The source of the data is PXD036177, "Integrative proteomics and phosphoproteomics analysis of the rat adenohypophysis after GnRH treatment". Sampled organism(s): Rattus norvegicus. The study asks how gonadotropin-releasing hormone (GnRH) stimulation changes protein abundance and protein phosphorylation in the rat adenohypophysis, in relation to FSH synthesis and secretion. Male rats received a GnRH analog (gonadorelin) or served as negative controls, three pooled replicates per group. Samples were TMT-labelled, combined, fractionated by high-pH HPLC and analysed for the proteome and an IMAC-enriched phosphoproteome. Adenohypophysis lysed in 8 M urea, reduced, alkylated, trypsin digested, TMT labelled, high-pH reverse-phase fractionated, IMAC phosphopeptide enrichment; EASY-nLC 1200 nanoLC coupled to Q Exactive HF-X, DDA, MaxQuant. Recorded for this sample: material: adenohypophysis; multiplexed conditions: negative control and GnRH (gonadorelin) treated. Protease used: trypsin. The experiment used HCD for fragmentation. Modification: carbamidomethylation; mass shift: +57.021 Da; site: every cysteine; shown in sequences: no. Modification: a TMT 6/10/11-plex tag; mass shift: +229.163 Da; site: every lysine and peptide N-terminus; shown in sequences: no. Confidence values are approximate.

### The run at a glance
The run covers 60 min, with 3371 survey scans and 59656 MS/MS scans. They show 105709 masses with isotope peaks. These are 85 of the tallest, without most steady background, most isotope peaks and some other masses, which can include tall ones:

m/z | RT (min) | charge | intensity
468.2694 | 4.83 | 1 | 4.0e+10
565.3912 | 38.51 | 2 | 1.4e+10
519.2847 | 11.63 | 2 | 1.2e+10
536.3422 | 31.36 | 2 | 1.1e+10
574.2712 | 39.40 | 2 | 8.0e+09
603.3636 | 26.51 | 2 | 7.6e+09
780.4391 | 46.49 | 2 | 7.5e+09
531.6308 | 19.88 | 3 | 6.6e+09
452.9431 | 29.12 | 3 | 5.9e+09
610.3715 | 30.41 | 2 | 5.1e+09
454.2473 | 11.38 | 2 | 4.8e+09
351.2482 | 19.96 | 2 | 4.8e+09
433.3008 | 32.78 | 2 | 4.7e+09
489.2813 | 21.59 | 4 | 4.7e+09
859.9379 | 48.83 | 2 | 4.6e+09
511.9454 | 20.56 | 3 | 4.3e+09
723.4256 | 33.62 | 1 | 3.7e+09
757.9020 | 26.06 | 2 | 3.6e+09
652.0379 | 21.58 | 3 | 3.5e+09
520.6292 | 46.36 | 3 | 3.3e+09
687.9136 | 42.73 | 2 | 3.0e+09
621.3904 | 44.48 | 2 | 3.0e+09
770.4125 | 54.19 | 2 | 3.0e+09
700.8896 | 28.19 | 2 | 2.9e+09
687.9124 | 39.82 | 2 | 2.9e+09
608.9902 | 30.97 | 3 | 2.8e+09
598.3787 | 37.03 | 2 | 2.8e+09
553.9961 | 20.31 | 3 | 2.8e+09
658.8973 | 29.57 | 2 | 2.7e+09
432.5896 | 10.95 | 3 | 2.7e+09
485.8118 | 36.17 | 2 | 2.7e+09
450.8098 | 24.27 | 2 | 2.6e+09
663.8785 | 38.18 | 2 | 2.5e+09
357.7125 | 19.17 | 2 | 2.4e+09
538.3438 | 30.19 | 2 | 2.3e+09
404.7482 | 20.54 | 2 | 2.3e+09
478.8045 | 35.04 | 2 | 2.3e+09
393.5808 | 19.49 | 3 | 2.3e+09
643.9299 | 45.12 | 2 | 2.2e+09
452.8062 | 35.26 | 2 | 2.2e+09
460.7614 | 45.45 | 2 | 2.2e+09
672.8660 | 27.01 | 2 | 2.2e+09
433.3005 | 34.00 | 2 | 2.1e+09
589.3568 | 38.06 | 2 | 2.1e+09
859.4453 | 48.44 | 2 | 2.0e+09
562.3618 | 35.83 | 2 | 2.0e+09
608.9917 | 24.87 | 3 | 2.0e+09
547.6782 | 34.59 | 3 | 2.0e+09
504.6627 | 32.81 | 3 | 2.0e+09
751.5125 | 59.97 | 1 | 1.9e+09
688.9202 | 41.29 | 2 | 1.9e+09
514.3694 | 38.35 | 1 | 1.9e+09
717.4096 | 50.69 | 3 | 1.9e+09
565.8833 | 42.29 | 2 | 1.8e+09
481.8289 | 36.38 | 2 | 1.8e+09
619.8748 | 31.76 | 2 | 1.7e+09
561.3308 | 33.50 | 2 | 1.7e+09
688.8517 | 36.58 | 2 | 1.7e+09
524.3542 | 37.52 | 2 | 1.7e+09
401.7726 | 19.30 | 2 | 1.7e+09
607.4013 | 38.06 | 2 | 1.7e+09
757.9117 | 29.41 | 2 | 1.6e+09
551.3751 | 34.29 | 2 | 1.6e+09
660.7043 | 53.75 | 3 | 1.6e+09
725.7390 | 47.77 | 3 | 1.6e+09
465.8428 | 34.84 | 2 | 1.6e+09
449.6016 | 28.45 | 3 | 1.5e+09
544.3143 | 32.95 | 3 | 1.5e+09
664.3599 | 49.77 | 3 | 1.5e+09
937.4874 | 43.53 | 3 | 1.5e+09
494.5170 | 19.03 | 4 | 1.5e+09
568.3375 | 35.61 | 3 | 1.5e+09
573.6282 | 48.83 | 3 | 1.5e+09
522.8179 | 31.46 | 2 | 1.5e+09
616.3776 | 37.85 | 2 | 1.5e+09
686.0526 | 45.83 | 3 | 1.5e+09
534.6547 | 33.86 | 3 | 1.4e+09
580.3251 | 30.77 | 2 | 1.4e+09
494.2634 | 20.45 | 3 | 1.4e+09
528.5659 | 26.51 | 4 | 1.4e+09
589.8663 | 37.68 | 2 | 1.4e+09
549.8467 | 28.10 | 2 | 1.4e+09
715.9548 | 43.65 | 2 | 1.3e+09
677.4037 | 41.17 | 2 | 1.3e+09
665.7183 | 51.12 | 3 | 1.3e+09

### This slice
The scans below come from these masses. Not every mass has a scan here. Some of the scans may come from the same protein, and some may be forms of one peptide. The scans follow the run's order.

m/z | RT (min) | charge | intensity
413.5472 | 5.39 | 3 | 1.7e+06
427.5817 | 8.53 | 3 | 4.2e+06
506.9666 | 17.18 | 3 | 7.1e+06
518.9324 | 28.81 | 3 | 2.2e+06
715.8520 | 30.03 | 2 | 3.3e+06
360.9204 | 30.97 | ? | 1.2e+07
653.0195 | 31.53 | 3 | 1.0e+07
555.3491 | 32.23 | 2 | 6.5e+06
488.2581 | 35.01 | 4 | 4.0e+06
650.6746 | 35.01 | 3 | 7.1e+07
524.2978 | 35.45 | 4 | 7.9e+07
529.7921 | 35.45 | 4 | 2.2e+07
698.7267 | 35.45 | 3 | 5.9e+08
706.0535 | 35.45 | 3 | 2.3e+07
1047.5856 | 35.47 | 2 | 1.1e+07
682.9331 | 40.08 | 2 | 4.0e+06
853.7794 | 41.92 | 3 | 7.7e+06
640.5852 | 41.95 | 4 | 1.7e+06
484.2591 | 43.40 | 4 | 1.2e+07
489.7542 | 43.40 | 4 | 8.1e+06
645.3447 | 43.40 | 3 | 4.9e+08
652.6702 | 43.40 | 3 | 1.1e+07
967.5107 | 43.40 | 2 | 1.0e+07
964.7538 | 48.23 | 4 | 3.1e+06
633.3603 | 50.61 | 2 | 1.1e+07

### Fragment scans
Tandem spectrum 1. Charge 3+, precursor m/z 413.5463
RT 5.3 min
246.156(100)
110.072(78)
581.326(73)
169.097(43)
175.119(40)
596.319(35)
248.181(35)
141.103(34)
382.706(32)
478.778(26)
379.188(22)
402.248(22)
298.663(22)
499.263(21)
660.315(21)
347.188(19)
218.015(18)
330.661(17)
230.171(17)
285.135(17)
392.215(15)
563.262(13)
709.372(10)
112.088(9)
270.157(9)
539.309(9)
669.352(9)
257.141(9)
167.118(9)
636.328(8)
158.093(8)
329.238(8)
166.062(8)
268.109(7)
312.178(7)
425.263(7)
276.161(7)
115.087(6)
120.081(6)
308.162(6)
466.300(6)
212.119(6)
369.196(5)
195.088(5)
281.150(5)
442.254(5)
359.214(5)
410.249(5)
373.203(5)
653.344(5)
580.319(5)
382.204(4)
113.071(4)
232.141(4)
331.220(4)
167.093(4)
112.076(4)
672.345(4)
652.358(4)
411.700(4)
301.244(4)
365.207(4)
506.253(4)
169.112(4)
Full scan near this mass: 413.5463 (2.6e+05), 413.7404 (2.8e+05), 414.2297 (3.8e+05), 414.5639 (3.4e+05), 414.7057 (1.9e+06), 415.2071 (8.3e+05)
Call: EM[Oxidation]AEMRAR (prob. 30%); else EM[Oxidation]HGHGIGR (prob. 30%); else anything else (prob. 40%)
More than one peptide fits the precursor and some of the fragments.
Peak annotations under the best match:
imm. R-17	112.088
y1-17	158.093
y1	175.119
intact tag	230.171
y2	246.156
a1	331.220
b1	359.214
b2	506.253

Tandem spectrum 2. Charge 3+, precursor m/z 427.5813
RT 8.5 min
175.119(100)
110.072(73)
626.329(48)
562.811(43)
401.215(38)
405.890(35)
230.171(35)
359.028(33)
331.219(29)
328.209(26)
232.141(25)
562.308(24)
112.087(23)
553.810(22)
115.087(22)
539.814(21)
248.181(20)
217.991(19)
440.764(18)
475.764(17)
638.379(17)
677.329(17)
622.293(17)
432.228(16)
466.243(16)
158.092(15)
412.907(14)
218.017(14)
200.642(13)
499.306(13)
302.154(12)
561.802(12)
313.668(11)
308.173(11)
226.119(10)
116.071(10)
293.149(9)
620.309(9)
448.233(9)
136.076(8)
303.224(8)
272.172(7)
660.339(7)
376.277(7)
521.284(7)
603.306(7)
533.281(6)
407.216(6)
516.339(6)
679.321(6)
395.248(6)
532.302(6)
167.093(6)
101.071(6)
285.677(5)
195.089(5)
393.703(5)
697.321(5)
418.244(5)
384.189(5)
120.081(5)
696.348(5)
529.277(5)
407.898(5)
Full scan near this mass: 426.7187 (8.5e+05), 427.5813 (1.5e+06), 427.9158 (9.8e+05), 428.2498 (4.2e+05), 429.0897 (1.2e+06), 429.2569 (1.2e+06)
Call: TPARPQPER (prob. 99%)
From: H1.10 linker histone (H1f10, D3ZIX4)
Peak annotations:
imm. Q	101.071
imm. R-17	112.087
y1-17	158.092
y1	175.119
intact tag	230.171
a1	303.224
y5^2+	313.668
b4^2+	328.209
b1	331.219
y3-17	384.189
y3	401.215
b6^2+	440.764
y8^2+	475.764
b3	499.306
y4	529.277
b8^2+	553.810
y5	626.329
b4-17	638.379

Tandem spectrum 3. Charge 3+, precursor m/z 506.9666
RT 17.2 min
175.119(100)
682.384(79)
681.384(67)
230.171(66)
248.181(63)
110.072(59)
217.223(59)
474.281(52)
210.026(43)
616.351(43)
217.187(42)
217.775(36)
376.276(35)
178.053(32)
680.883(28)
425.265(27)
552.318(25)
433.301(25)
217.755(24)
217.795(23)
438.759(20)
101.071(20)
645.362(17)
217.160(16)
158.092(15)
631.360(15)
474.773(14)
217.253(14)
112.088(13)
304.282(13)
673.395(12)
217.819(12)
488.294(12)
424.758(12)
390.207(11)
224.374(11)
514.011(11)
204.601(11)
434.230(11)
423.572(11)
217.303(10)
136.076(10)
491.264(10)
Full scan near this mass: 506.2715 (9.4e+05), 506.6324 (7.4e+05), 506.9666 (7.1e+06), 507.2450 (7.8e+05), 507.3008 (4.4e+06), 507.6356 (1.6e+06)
Call: CKEVQQIR (prob. 98%)
From: Microtubule-associated protein 1 light chain 3 alpha (Map1lc3a, Q6XVN8)
Peak annotations:
imm. Q	101.071
imm. R-17	112.088
y1-17	158.092
y1	175.119
intact tag	230.171
b1	390.207
b3^2+	438.759
b4^2+	488.294
b5^2+	552.318
b6^2+	616.351

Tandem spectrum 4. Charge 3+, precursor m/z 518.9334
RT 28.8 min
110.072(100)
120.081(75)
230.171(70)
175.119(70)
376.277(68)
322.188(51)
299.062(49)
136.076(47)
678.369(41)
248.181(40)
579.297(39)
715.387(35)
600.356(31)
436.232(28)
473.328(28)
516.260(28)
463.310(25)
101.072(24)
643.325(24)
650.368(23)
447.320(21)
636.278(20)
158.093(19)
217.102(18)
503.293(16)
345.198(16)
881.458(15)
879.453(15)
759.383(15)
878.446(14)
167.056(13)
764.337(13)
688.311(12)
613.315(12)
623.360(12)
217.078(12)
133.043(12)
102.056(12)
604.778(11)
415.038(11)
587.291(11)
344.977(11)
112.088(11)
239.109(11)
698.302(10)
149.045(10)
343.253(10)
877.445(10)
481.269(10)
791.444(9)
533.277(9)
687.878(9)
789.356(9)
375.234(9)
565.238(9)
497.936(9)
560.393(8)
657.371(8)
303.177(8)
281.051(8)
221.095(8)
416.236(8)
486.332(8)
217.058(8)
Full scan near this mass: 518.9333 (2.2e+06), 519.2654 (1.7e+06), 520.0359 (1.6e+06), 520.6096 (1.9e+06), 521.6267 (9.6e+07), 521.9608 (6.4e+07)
Call: EGYVLQATCER (prob. 99%)
From: Myosin phosphatase Rho-interacting protein (Mprip, Q9ERE6)
Peak annotations:
imm. Q	101.072
imm. E	102.056
imm. R-17	112.088
imm. C(cam)	133.043
imm. Y	136.076
y1-17	158.093
y1	175.119
intact tag	230.171
b2	416.236
y4	565.238
b3	579.297
y5	636.278
a4	650.368
b4	678.369
y6	764.337
b5	791.444

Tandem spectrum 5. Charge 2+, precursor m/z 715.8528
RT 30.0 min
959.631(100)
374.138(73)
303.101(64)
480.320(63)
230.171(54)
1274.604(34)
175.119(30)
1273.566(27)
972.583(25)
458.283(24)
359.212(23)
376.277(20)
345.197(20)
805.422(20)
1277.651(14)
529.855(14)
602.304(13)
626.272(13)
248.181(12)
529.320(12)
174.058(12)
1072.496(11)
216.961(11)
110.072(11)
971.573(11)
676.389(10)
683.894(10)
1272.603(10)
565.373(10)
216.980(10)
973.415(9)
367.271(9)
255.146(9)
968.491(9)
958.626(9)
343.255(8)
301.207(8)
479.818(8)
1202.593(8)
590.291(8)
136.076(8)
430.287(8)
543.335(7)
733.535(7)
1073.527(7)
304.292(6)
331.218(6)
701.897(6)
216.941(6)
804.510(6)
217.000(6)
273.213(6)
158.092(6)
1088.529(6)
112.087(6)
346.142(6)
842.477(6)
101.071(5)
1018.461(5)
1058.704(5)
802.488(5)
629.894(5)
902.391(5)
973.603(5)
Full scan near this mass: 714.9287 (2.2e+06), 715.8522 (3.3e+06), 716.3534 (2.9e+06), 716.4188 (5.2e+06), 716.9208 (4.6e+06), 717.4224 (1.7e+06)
Call: EVAFEYCQR (prob. 99%)
From: Adaptor related protein complex 5 subunit zeta 1 (AABR07035428.2, A0ABK0LWU2)
Peak annotations:
imm. Q	101.071
imm. R-17	112.087
imm. Y	136.076
y1-17	158.092
y1	175.119
intact tag	230.171
a1	331.218
b1	359.212
a2	430.287
b2	458.283
b3	529.320
y4	626.272
b4	676.389
b5	805.422
y6	902.391
b6	968.491
y7	973.415
y8	1072.496

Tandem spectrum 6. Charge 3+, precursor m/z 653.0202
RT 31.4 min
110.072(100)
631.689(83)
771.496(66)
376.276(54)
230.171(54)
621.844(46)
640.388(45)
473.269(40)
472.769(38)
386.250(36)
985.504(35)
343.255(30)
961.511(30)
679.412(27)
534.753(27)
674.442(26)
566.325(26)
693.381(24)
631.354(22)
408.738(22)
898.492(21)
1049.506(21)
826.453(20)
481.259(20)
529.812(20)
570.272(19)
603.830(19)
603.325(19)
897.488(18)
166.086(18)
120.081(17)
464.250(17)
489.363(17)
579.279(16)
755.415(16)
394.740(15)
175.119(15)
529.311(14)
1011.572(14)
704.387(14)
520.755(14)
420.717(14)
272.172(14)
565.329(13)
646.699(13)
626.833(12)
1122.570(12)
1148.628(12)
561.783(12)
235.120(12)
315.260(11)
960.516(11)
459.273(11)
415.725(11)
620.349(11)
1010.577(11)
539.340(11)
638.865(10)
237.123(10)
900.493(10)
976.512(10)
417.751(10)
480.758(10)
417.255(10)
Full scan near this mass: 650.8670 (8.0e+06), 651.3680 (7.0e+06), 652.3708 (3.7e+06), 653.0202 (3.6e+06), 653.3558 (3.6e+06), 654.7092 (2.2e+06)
Call: M[Oxidation]LLDSEDHPGQLK (prob. 90%)
From: Pyrroline-5-carboxylate reductase 2 (Pycr2, Q6AY23)
Peak annotations:
imm. H	110.072
intact tag	230.171
y1	376.276
y5^2+	386.250
y2	489.363
p-64^3+	631.689
y4	674.442
y5	771.496
b7-64	985.504
b7	1049.506
b8-64	1122.570
Probable second peptide in the scan: AQHLHQLAADTYK/3 at m/z 652.04, with y2 539.340, b3 566.325, y3 640.388, b4 679.412, y4 755.415, y5 826.453, y6 897.488, y7 1010.577

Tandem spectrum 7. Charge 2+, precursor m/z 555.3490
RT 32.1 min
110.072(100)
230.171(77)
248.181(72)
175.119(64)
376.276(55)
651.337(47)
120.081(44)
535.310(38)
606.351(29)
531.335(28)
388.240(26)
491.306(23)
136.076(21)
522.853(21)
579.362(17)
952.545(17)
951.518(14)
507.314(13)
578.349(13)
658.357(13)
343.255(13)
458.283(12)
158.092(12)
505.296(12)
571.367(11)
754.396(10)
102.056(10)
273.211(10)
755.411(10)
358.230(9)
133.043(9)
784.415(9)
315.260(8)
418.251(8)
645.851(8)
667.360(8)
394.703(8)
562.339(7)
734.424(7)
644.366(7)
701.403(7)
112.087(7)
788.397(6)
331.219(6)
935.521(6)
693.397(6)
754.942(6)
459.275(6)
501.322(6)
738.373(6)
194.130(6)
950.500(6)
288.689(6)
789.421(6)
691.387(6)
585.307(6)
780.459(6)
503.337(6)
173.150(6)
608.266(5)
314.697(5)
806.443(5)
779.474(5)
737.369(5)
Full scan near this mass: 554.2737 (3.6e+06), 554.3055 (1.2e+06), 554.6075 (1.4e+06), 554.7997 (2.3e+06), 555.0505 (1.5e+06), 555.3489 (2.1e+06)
Call: TSLPPPLR (prob. 90%)
From: Similar to chromosome 2 open reading frame 76 (C13h2orf76, A0ABK0LPJ9)
Peak annotations:
imm. R-17	112.087
y1-17	158.092
y1	175.119
intact tag	230.171
b1	331.219
b2	418.251
a3	503.337
b3	531.335
y5-17	562.339
y5	579.362
y7	779.474

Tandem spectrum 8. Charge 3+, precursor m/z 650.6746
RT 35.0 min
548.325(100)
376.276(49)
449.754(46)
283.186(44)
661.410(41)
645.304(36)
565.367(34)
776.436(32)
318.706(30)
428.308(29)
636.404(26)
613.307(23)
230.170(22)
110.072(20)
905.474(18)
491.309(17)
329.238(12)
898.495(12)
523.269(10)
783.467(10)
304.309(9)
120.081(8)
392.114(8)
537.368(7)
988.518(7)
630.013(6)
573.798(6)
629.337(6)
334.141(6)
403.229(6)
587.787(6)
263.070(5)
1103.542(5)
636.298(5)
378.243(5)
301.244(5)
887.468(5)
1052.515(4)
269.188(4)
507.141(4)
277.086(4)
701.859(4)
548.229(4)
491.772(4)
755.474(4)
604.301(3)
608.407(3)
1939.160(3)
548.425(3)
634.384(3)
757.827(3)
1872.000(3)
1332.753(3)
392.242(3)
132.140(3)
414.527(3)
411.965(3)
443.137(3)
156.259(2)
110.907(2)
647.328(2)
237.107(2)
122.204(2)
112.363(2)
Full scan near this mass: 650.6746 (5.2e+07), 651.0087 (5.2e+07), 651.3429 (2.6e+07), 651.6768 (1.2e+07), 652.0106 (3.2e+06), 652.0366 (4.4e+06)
Call: VVHAFDM[Oxidation]EDLGDK (prob. 99%)
From: CDGSH iron-sulfur domain-containing protein 1 (Cisd1, B0K020)
Peak annotations:
imm. H	110.072
imm. F	120.081
intact tag	230.170
int(DM[Oxidation])	263.070
int(M[Oxidation]E)	277.086
b3^2+	283.186
a1	301.244
b4^2+	318.706
b1	329.238
int(AFD)	334.141
y1	376.276
int(DM[Oxidation]E)	392.114
b5^2+	392.242
b2	428.308
b6^2+	449.754
y2	491.309
int(DM[Oxidation]ED)	507.141
b7^2+	523.269
a3	537.368
y3	548.325
b3	565.367
b8^2+	587.787
a4	608.407
p-64^3+	629.337
b9-18^2+	636.298
b4	636.404
b9^2+	645.304
y4	661.410
b10^2+	701.859
a5	755.474
y5	776.436
b5	783.467
y6-18	887.468
b6	898.495
y6	905.474
y7-64	988.518
y7	1052.515
y8-64	1103.542

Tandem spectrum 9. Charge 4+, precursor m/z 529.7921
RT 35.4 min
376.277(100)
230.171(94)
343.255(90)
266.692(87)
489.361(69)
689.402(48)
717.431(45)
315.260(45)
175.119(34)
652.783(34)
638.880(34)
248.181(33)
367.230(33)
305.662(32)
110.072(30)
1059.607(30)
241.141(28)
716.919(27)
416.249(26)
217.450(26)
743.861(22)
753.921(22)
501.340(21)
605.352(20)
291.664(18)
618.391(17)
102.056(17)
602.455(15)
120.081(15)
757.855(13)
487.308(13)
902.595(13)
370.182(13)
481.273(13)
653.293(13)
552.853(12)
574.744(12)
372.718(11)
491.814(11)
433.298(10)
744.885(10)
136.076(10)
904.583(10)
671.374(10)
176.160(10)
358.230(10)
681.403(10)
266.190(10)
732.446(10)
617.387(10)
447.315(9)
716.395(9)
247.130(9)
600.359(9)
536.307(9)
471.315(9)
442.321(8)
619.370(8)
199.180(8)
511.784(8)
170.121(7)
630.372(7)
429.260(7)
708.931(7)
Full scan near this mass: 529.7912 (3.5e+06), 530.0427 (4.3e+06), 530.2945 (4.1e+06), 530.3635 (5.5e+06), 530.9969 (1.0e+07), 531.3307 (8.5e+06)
Call: HNEETGDNVGPLIIK with a sodium ion in place of a proton (+21.982 Da); the site is not settled (prob. 90%)
From: CDGSH iron-sulfur domain-containing protein 1 (Cisd1, B0K020)
Peak annotations:
imm. E	102.056
imm. H	110.072
intact tag	230.171
b2^2+	241.141
b3^2+	305.662
b1	367.230
b4^2+	370.182
y1	376.277
b2	481.273
y2	489.361
b8^2+	574.744
y10^2+	638.880
b10^2+	652.783
y11^2+	689.402
y12^2+	753.921
b12^2+	757.855

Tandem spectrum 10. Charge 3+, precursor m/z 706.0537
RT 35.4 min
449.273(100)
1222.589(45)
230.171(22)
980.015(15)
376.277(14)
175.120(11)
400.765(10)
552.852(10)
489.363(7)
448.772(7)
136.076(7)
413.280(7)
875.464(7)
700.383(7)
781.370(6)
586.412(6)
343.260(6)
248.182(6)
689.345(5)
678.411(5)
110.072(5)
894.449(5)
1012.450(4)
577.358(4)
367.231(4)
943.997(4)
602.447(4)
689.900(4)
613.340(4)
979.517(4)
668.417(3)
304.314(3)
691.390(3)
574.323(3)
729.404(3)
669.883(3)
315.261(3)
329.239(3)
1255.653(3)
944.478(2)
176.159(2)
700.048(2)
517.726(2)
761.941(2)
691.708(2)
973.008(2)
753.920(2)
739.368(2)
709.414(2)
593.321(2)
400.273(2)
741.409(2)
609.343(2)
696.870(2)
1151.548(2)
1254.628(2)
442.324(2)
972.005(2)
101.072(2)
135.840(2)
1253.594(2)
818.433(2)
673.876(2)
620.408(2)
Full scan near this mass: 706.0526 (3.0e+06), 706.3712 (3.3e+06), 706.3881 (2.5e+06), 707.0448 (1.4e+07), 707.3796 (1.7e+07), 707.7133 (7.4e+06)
Same neutral mass as scan 9, in a different charge state and at about the same time. A modification may sit on another residue here, which would move the fragments between the two sites. Shared peaks include scan 9's b1, y1, y2 and y12^2+.
Call: HNEETGDNVGPLIIK with a sodium ion in place of a proton (+21.982 Da); the site is not settled (prob. 70%); else anything else (prob. 30%)
From: CDGSH iron-sulfur domain-containing protein 1 (Cisd1, B0K020), if the peptide is right
Peak annotations:
imm. H	110.072
intact tag	230.171
b1	367.231
y1	376.277
y2	489.363
b7^2+	517.726
y3	602.447
y11^2+	678.411
p-18^3+	700.048
p-17^3+	700.383
y12^2+	753.920
y13^2+	818.433
y14^2+	875.464

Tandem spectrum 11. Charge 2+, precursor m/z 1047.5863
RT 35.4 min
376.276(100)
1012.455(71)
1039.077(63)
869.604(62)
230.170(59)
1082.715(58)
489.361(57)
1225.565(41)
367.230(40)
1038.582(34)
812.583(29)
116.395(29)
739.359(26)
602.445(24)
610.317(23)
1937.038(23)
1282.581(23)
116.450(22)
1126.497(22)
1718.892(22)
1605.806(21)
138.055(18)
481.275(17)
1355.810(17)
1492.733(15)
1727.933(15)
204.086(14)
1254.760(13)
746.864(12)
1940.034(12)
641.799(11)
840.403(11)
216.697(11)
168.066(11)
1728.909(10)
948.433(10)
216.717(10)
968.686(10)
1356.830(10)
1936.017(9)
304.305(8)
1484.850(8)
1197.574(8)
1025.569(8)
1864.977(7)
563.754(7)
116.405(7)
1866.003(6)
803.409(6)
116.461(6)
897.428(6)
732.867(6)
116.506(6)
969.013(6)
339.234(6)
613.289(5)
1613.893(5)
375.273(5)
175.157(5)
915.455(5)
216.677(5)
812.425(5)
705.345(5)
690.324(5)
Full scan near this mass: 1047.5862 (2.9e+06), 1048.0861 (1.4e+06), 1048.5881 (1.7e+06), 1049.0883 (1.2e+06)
Compared with scan 9, the neutral mass is about 21.98 Da lighter. The peaks in common include scan 9's b1, b2, y1 and y2. Shifted by that mass, divided by the ion's charge: that scan's b8^2+ to 563.754, b10^2+ to 641.799, b12^2+ to 746.864.
Call: HNEETGDNVGPLIIK (prob. 99%)
From: CDGSH iron-sulfur domain-containing protein 1 (Cisd1, B0K020)
Peak annotations:
intact tag	230.170
a1	339.234
b1	367.230
y1	376.276
b2	481.275
y2	489.361
b8^2+	563.754
y3	602.445
b3	610.317
b9^2+	613.289
b10^2+	641.799
b11^2+	690.324
b4	739.359
b12^2+	746.864
b13^2+	803.409
y5	812.583
b5	840.403
y6	869.604
b6	897.428
b7	1012.455
p-18^2+	1038.582
p-17^2+	1039.077
y8	1082.715
b8	1126.497
a9	1197.574
b9	1225.565
y10	1254.760
b10	1282.581
y11	1355.810
y12	1484.850
b12	1492.733
b13	1605.806
y13	1613.893
b14	1718.892
y14	1727.933

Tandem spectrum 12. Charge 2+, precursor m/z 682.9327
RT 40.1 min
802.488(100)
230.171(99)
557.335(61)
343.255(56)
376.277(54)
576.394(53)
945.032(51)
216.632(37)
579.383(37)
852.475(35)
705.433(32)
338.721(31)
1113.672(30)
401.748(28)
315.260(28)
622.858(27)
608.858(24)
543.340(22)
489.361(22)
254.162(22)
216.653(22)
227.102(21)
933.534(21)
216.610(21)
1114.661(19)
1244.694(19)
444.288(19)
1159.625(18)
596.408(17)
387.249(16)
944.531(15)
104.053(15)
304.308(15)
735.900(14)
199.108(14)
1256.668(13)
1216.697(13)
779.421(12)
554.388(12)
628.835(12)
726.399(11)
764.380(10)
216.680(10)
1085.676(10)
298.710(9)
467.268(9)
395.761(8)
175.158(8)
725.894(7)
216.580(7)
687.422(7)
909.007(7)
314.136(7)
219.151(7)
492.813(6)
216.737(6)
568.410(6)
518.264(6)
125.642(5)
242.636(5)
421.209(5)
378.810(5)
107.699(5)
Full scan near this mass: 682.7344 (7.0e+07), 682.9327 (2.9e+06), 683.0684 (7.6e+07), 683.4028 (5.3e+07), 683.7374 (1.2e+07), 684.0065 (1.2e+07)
Call: no reliable match
Seems to contain ions of: LPRPPPPEMPESLK/3 at m/z 682.73, with y1 376.277, y2 489.361, y3 576.394, b3 596.408, y4 705.433, y5 802.488, y8 1159.625, b9 1244.694, y9 1256.668

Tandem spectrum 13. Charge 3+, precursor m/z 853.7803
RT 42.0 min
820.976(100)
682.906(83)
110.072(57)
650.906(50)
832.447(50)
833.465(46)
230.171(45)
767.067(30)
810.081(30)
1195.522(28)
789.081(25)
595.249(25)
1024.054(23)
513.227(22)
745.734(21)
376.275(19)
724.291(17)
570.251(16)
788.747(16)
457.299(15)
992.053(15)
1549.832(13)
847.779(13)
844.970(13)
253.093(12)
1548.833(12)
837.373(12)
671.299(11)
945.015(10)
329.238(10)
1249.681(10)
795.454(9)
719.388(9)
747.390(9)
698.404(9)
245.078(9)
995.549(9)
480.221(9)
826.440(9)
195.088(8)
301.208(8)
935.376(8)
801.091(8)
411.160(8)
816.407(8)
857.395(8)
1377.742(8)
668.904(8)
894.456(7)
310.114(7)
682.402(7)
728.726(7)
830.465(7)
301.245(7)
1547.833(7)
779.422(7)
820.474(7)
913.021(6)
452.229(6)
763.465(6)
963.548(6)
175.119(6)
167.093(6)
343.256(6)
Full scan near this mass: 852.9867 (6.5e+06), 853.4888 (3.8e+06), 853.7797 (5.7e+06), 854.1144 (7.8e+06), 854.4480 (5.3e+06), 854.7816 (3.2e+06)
Call: AM[Oxidation]EGIFIKPGADPSTGHDEL (prob. 90%)
From: Stromal cell-derived factor 2-like 1 (Sdf2l1, D4A9Y0)
Peak annotations:
imm. H	110.072
intact tag	230.171
b1	301.208
int(GHD)	310.114
int(TGHD)	411.160
int(PSTGH)	480.221
y4	513.227
y5	570.251
int(PSTGHD)	595.249
y6	671.299
b8^2+	682.906
b5	747.390
b11^2+	795.454
b6-64	830.465
p-64^3+	832.447
y8-18	837.373
p-18^3+	847.779
b6	894.456
b14^2+	945.015
b15^2+	995.549
b16^2+	1024.054
y12	1195.522

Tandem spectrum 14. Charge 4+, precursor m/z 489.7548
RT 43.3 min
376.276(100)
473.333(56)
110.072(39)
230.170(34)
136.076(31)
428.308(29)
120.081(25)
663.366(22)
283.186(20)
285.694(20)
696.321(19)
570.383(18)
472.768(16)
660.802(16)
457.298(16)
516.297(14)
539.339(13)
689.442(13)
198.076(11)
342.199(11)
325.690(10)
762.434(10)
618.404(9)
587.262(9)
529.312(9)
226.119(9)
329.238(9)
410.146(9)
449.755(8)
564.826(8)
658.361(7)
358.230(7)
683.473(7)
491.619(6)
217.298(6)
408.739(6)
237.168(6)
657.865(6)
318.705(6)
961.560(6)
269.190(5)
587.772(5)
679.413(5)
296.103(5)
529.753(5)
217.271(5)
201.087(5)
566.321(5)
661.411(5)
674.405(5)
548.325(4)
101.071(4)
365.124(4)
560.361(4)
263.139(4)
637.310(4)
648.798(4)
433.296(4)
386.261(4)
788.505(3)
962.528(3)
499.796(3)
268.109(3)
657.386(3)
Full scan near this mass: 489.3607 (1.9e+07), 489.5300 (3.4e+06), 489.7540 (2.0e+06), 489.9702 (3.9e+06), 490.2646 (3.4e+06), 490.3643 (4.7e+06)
Against scan 8, this peptide measures about 5.99 Da heavier. Recurring here: scan 8's b1, b2, b3^2+, b4^2+, b6^2+, y1, y3 and y4.
Call: VVHAFDMEDLGDK plus a sodium ion in place of a proton (+21.982 Da), site not determined (prob. 90%)
From: CDGSH iron-sulfur domain-containing protein 1 (Cisd1, B0K020)
Peak annotations:
imm. H	110.072
imm. F	120.081
intact tag	230.170
b3^2+	283.186
b4^2+	318.705
b1	329.238
y1	376.276
b2	428.308
b6^2+	449.755
y7^2+	529.753
y3	548.325
y8^2+	587.262
y9^2+	660.802
y4	661.411
y10^2+	696.321

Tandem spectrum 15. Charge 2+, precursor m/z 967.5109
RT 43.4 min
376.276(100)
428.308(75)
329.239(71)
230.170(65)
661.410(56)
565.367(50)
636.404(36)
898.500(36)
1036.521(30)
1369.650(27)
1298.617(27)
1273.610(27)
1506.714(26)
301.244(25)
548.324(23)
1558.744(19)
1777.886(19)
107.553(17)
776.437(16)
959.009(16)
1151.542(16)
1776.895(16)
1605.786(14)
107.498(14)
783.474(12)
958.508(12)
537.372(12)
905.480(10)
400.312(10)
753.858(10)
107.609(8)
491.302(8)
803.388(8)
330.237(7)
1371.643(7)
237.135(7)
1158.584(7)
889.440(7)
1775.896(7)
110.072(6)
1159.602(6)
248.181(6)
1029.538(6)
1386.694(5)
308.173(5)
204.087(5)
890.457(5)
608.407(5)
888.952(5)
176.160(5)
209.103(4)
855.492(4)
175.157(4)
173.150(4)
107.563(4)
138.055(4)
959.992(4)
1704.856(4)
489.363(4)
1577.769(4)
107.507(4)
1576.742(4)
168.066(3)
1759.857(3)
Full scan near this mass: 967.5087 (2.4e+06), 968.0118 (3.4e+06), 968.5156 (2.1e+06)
Compared with scan 8, the neutral mass is about 15.99 Da lighter. The peaks in common include scan 8's b5, b6, y1, y2, y3, y4, y5 and y6. Moved by the same mass: scan 8's y7 to 1036.521.
Call: VVHAFDMEDLGDK (prob. 99%)
From: CDGSH iron-sulfur domain-containing protein 1 (Cisd1, B0K020)
Peak annotations:
imm. H	110.072
int(HA)	209.103
intact tag	230.170
int(VH)	237.135
a1	301.244
int(VHA)	308.173
b1	329.239
y1	376.276
a2	400.312
b2	428.308
y2	491.302
a3	537.372
y3	548.324
b3	565.367
a4	608.407
b4	636.404
y4	661.410
y11^2+	753.858
y5	776.437
b5	783.474
y12^2+	803.388
b6	898.500
y6	905.480
p-18^2+	958.508
p-18^2+ iso1	959.009
b7	1029.538
y7	1036.521
y8	1151.542
b8	1158.584
b9	1273.610
y9	1298.617
y10	1369.650
b10	1386.694
y11	1506.714
b12	1558.744
y12	1605.786

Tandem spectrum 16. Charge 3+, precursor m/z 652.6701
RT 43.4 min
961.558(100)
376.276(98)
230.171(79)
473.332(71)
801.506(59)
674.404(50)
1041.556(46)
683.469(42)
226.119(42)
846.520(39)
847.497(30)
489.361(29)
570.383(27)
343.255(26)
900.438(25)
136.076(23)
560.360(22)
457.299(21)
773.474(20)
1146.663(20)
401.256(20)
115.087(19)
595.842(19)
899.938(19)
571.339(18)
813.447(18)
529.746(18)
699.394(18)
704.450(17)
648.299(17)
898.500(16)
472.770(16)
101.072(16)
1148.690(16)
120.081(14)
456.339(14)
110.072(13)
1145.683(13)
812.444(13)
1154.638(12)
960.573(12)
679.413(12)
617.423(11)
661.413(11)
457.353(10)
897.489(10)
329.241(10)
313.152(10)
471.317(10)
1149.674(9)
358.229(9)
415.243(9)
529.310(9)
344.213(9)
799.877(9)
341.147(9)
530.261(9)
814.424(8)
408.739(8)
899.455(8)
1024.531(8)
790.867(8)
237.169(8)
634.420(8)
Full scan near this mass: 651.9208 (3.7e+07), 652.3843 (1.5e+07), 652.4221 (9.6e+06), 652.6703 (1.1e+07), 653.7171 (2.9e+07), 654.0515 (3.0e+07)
Call: not identified

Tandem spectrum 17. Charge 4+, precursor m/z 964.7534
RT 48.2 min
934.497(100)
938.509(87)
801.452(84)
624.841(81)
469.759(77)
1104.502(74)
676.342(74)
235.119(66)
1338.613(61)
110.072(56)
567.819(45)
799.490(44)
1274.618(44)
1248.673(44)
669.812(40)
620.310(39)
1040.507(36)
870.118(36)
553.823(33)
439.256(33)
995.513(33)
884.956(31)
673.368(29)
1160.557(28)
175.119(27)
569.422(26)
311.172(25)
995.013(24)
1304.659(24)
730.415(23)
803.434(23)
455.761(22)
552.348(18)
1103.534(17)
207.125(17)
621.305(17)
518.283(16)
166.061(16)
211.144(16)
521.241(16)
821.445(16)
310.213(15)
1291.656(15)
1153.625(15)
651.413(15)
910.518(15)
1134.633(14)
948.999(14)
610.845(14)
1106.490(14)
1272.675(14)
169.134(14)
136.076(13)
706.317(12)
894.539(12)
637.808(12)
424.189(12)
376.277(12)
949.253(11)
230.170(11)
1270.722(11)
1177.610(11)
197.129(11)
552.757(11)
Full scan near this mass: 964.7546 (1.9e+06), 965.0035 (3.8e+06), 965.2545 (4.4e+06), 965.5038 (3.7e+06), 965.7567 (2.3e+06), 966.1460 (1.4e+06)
Call: QCIVAHPVNPPYYVPLVELVPHPETAPATM[Oxidation]DR (prob. 90%)
From: Lambda-crystallin homolog (Cryl1, Q811X6)
Peak annotations:
imm. H	110.072
imm. Y	136.076
int(PV-28)	169.134
y1	175.119
int(PV)	197.129
int(HP-28)	207.125
int(PL)	211.144
intact tag	230.170
int(HP)	235.119
int(VPL)	310.213
int(PVN)	311.172
int(PYY)	424.189
int(PLVE)	439.256
b6^2+	469.759
b7^2+	518.283
int(PPYY)	521.241
y10^2+	552.757
b8^2+	567.819
int(PPYYV)	620.310
b9^2+	624.841
y12-64^2+	637.808
int(PLVELV)	651.413
y12^2+	669.812
b10^2+	673.368
y6	706.317
b4	730.415
b5	801.452
b12^2+	803.434
y23^3+	870.118
b13^2+	884.956
a6	910.518
b14^2+	934.497
b6	938.509
y18^2+	995.013
y18^2+ iso1	995.513
y10-64	1040.507
y10	1104.502
b8	1134.633
b18^2+	1153.625
b9	1248.673
y12-64	1274.618
y23^2+	1304.659
y12	1338.613

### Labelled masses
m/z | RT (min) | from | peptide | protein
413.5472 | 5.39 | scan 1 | EM[Oxidation]AEMRAR (only a guess) | -
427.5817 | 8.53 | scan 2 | TPARPQPER | H1f10
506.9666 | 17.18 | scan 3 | CKEVQQIR | Map1lc3a
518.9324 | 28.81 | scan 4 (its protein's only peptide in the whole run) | EGYVLQATCER | Mprip (rests on one peptide)
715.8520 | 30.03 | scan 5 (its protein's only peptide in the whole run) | EVAFEYCQR | Adaptor related protein complex 5 subunit zeta 1 (A0ABK0LWU2) (rests on one peptide)
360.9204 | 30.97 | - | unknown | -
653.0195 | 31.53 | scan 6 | M[Oxidation]LLDSEDHPGQLK | Pycr2
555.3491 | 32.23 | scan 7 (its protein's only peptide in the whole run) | TSLPPPLR | C13h2orf76 (rests on one peptide)
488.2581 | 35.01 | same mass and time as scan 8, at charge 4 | VVHAFDM[Oxidation]EDLGDK | Cisd1
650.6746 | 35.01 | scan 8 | VVHAFDM[Oxidation]EDLGDK | Cisd1
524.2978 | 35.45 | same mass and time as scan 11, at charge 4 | HNEETGDNVGPLIIK | Cisd1
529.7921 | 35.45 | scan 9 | HNEETGDNVGPLIIK plus a sodium ion in place of a proton (+21.982 Da), site not determined | Cisd1
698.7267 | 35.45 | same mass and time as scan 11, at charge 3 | HNEETGDNVGPLIIK | Cisd1
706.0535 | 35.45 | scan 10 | HNEETGDNVGPLIIK plus a sodium ion in place of a proton (+21.982 Da), site not determined (uncertain) | Cisd1, if the peptide is right
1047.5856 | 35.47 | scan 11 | HNEETGDNVGPLIIK | Cisd1
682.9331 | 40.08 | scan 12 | unknown | -
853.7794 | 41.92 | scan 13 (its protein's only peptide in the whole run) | AM[Oxidation]EGIFIKPGADPSTGHDEL | Sdf2l1 (rests on one peptide)
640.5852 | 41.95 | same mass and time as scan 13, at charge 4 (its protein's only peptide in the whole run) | AM[Oxidation]EGIFIKPGADPSTGHDEL | Sdf2l1 (rests on one peptide)
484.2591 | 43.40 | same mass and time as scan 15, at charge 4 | VVHAFDMEDLGDK | Cisd1
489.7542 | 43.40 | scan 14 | VVHAFDMEDLGDK + a sodium ion in place of a proton (+21.982 Da) (site open) | Cisd1
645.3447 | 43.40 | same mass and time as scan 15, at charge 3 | VVHAFDMEDLGDK | Cisd1
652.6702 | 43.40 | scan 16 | unknown | -
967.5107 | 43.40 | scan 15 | VVHAFDMEDLGDK | Cisd1
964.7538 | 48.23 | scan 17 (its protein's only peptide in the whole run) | QCIVAHPVNPPYYVPLVELVPHPETAPATM[Oxidation]DR | Cryl1 (rests on one peptide)
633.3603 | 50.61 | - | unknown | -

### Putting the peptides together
- Scans 8, 9, 11, 14 and 15: 2 peptides of CDGSH iron-sulfur domain-containing protein 1 (Cisd1, B0K020). These scans cover residues 56-68 and 90-104 of its 108 residues. Scan 10 may belong here too.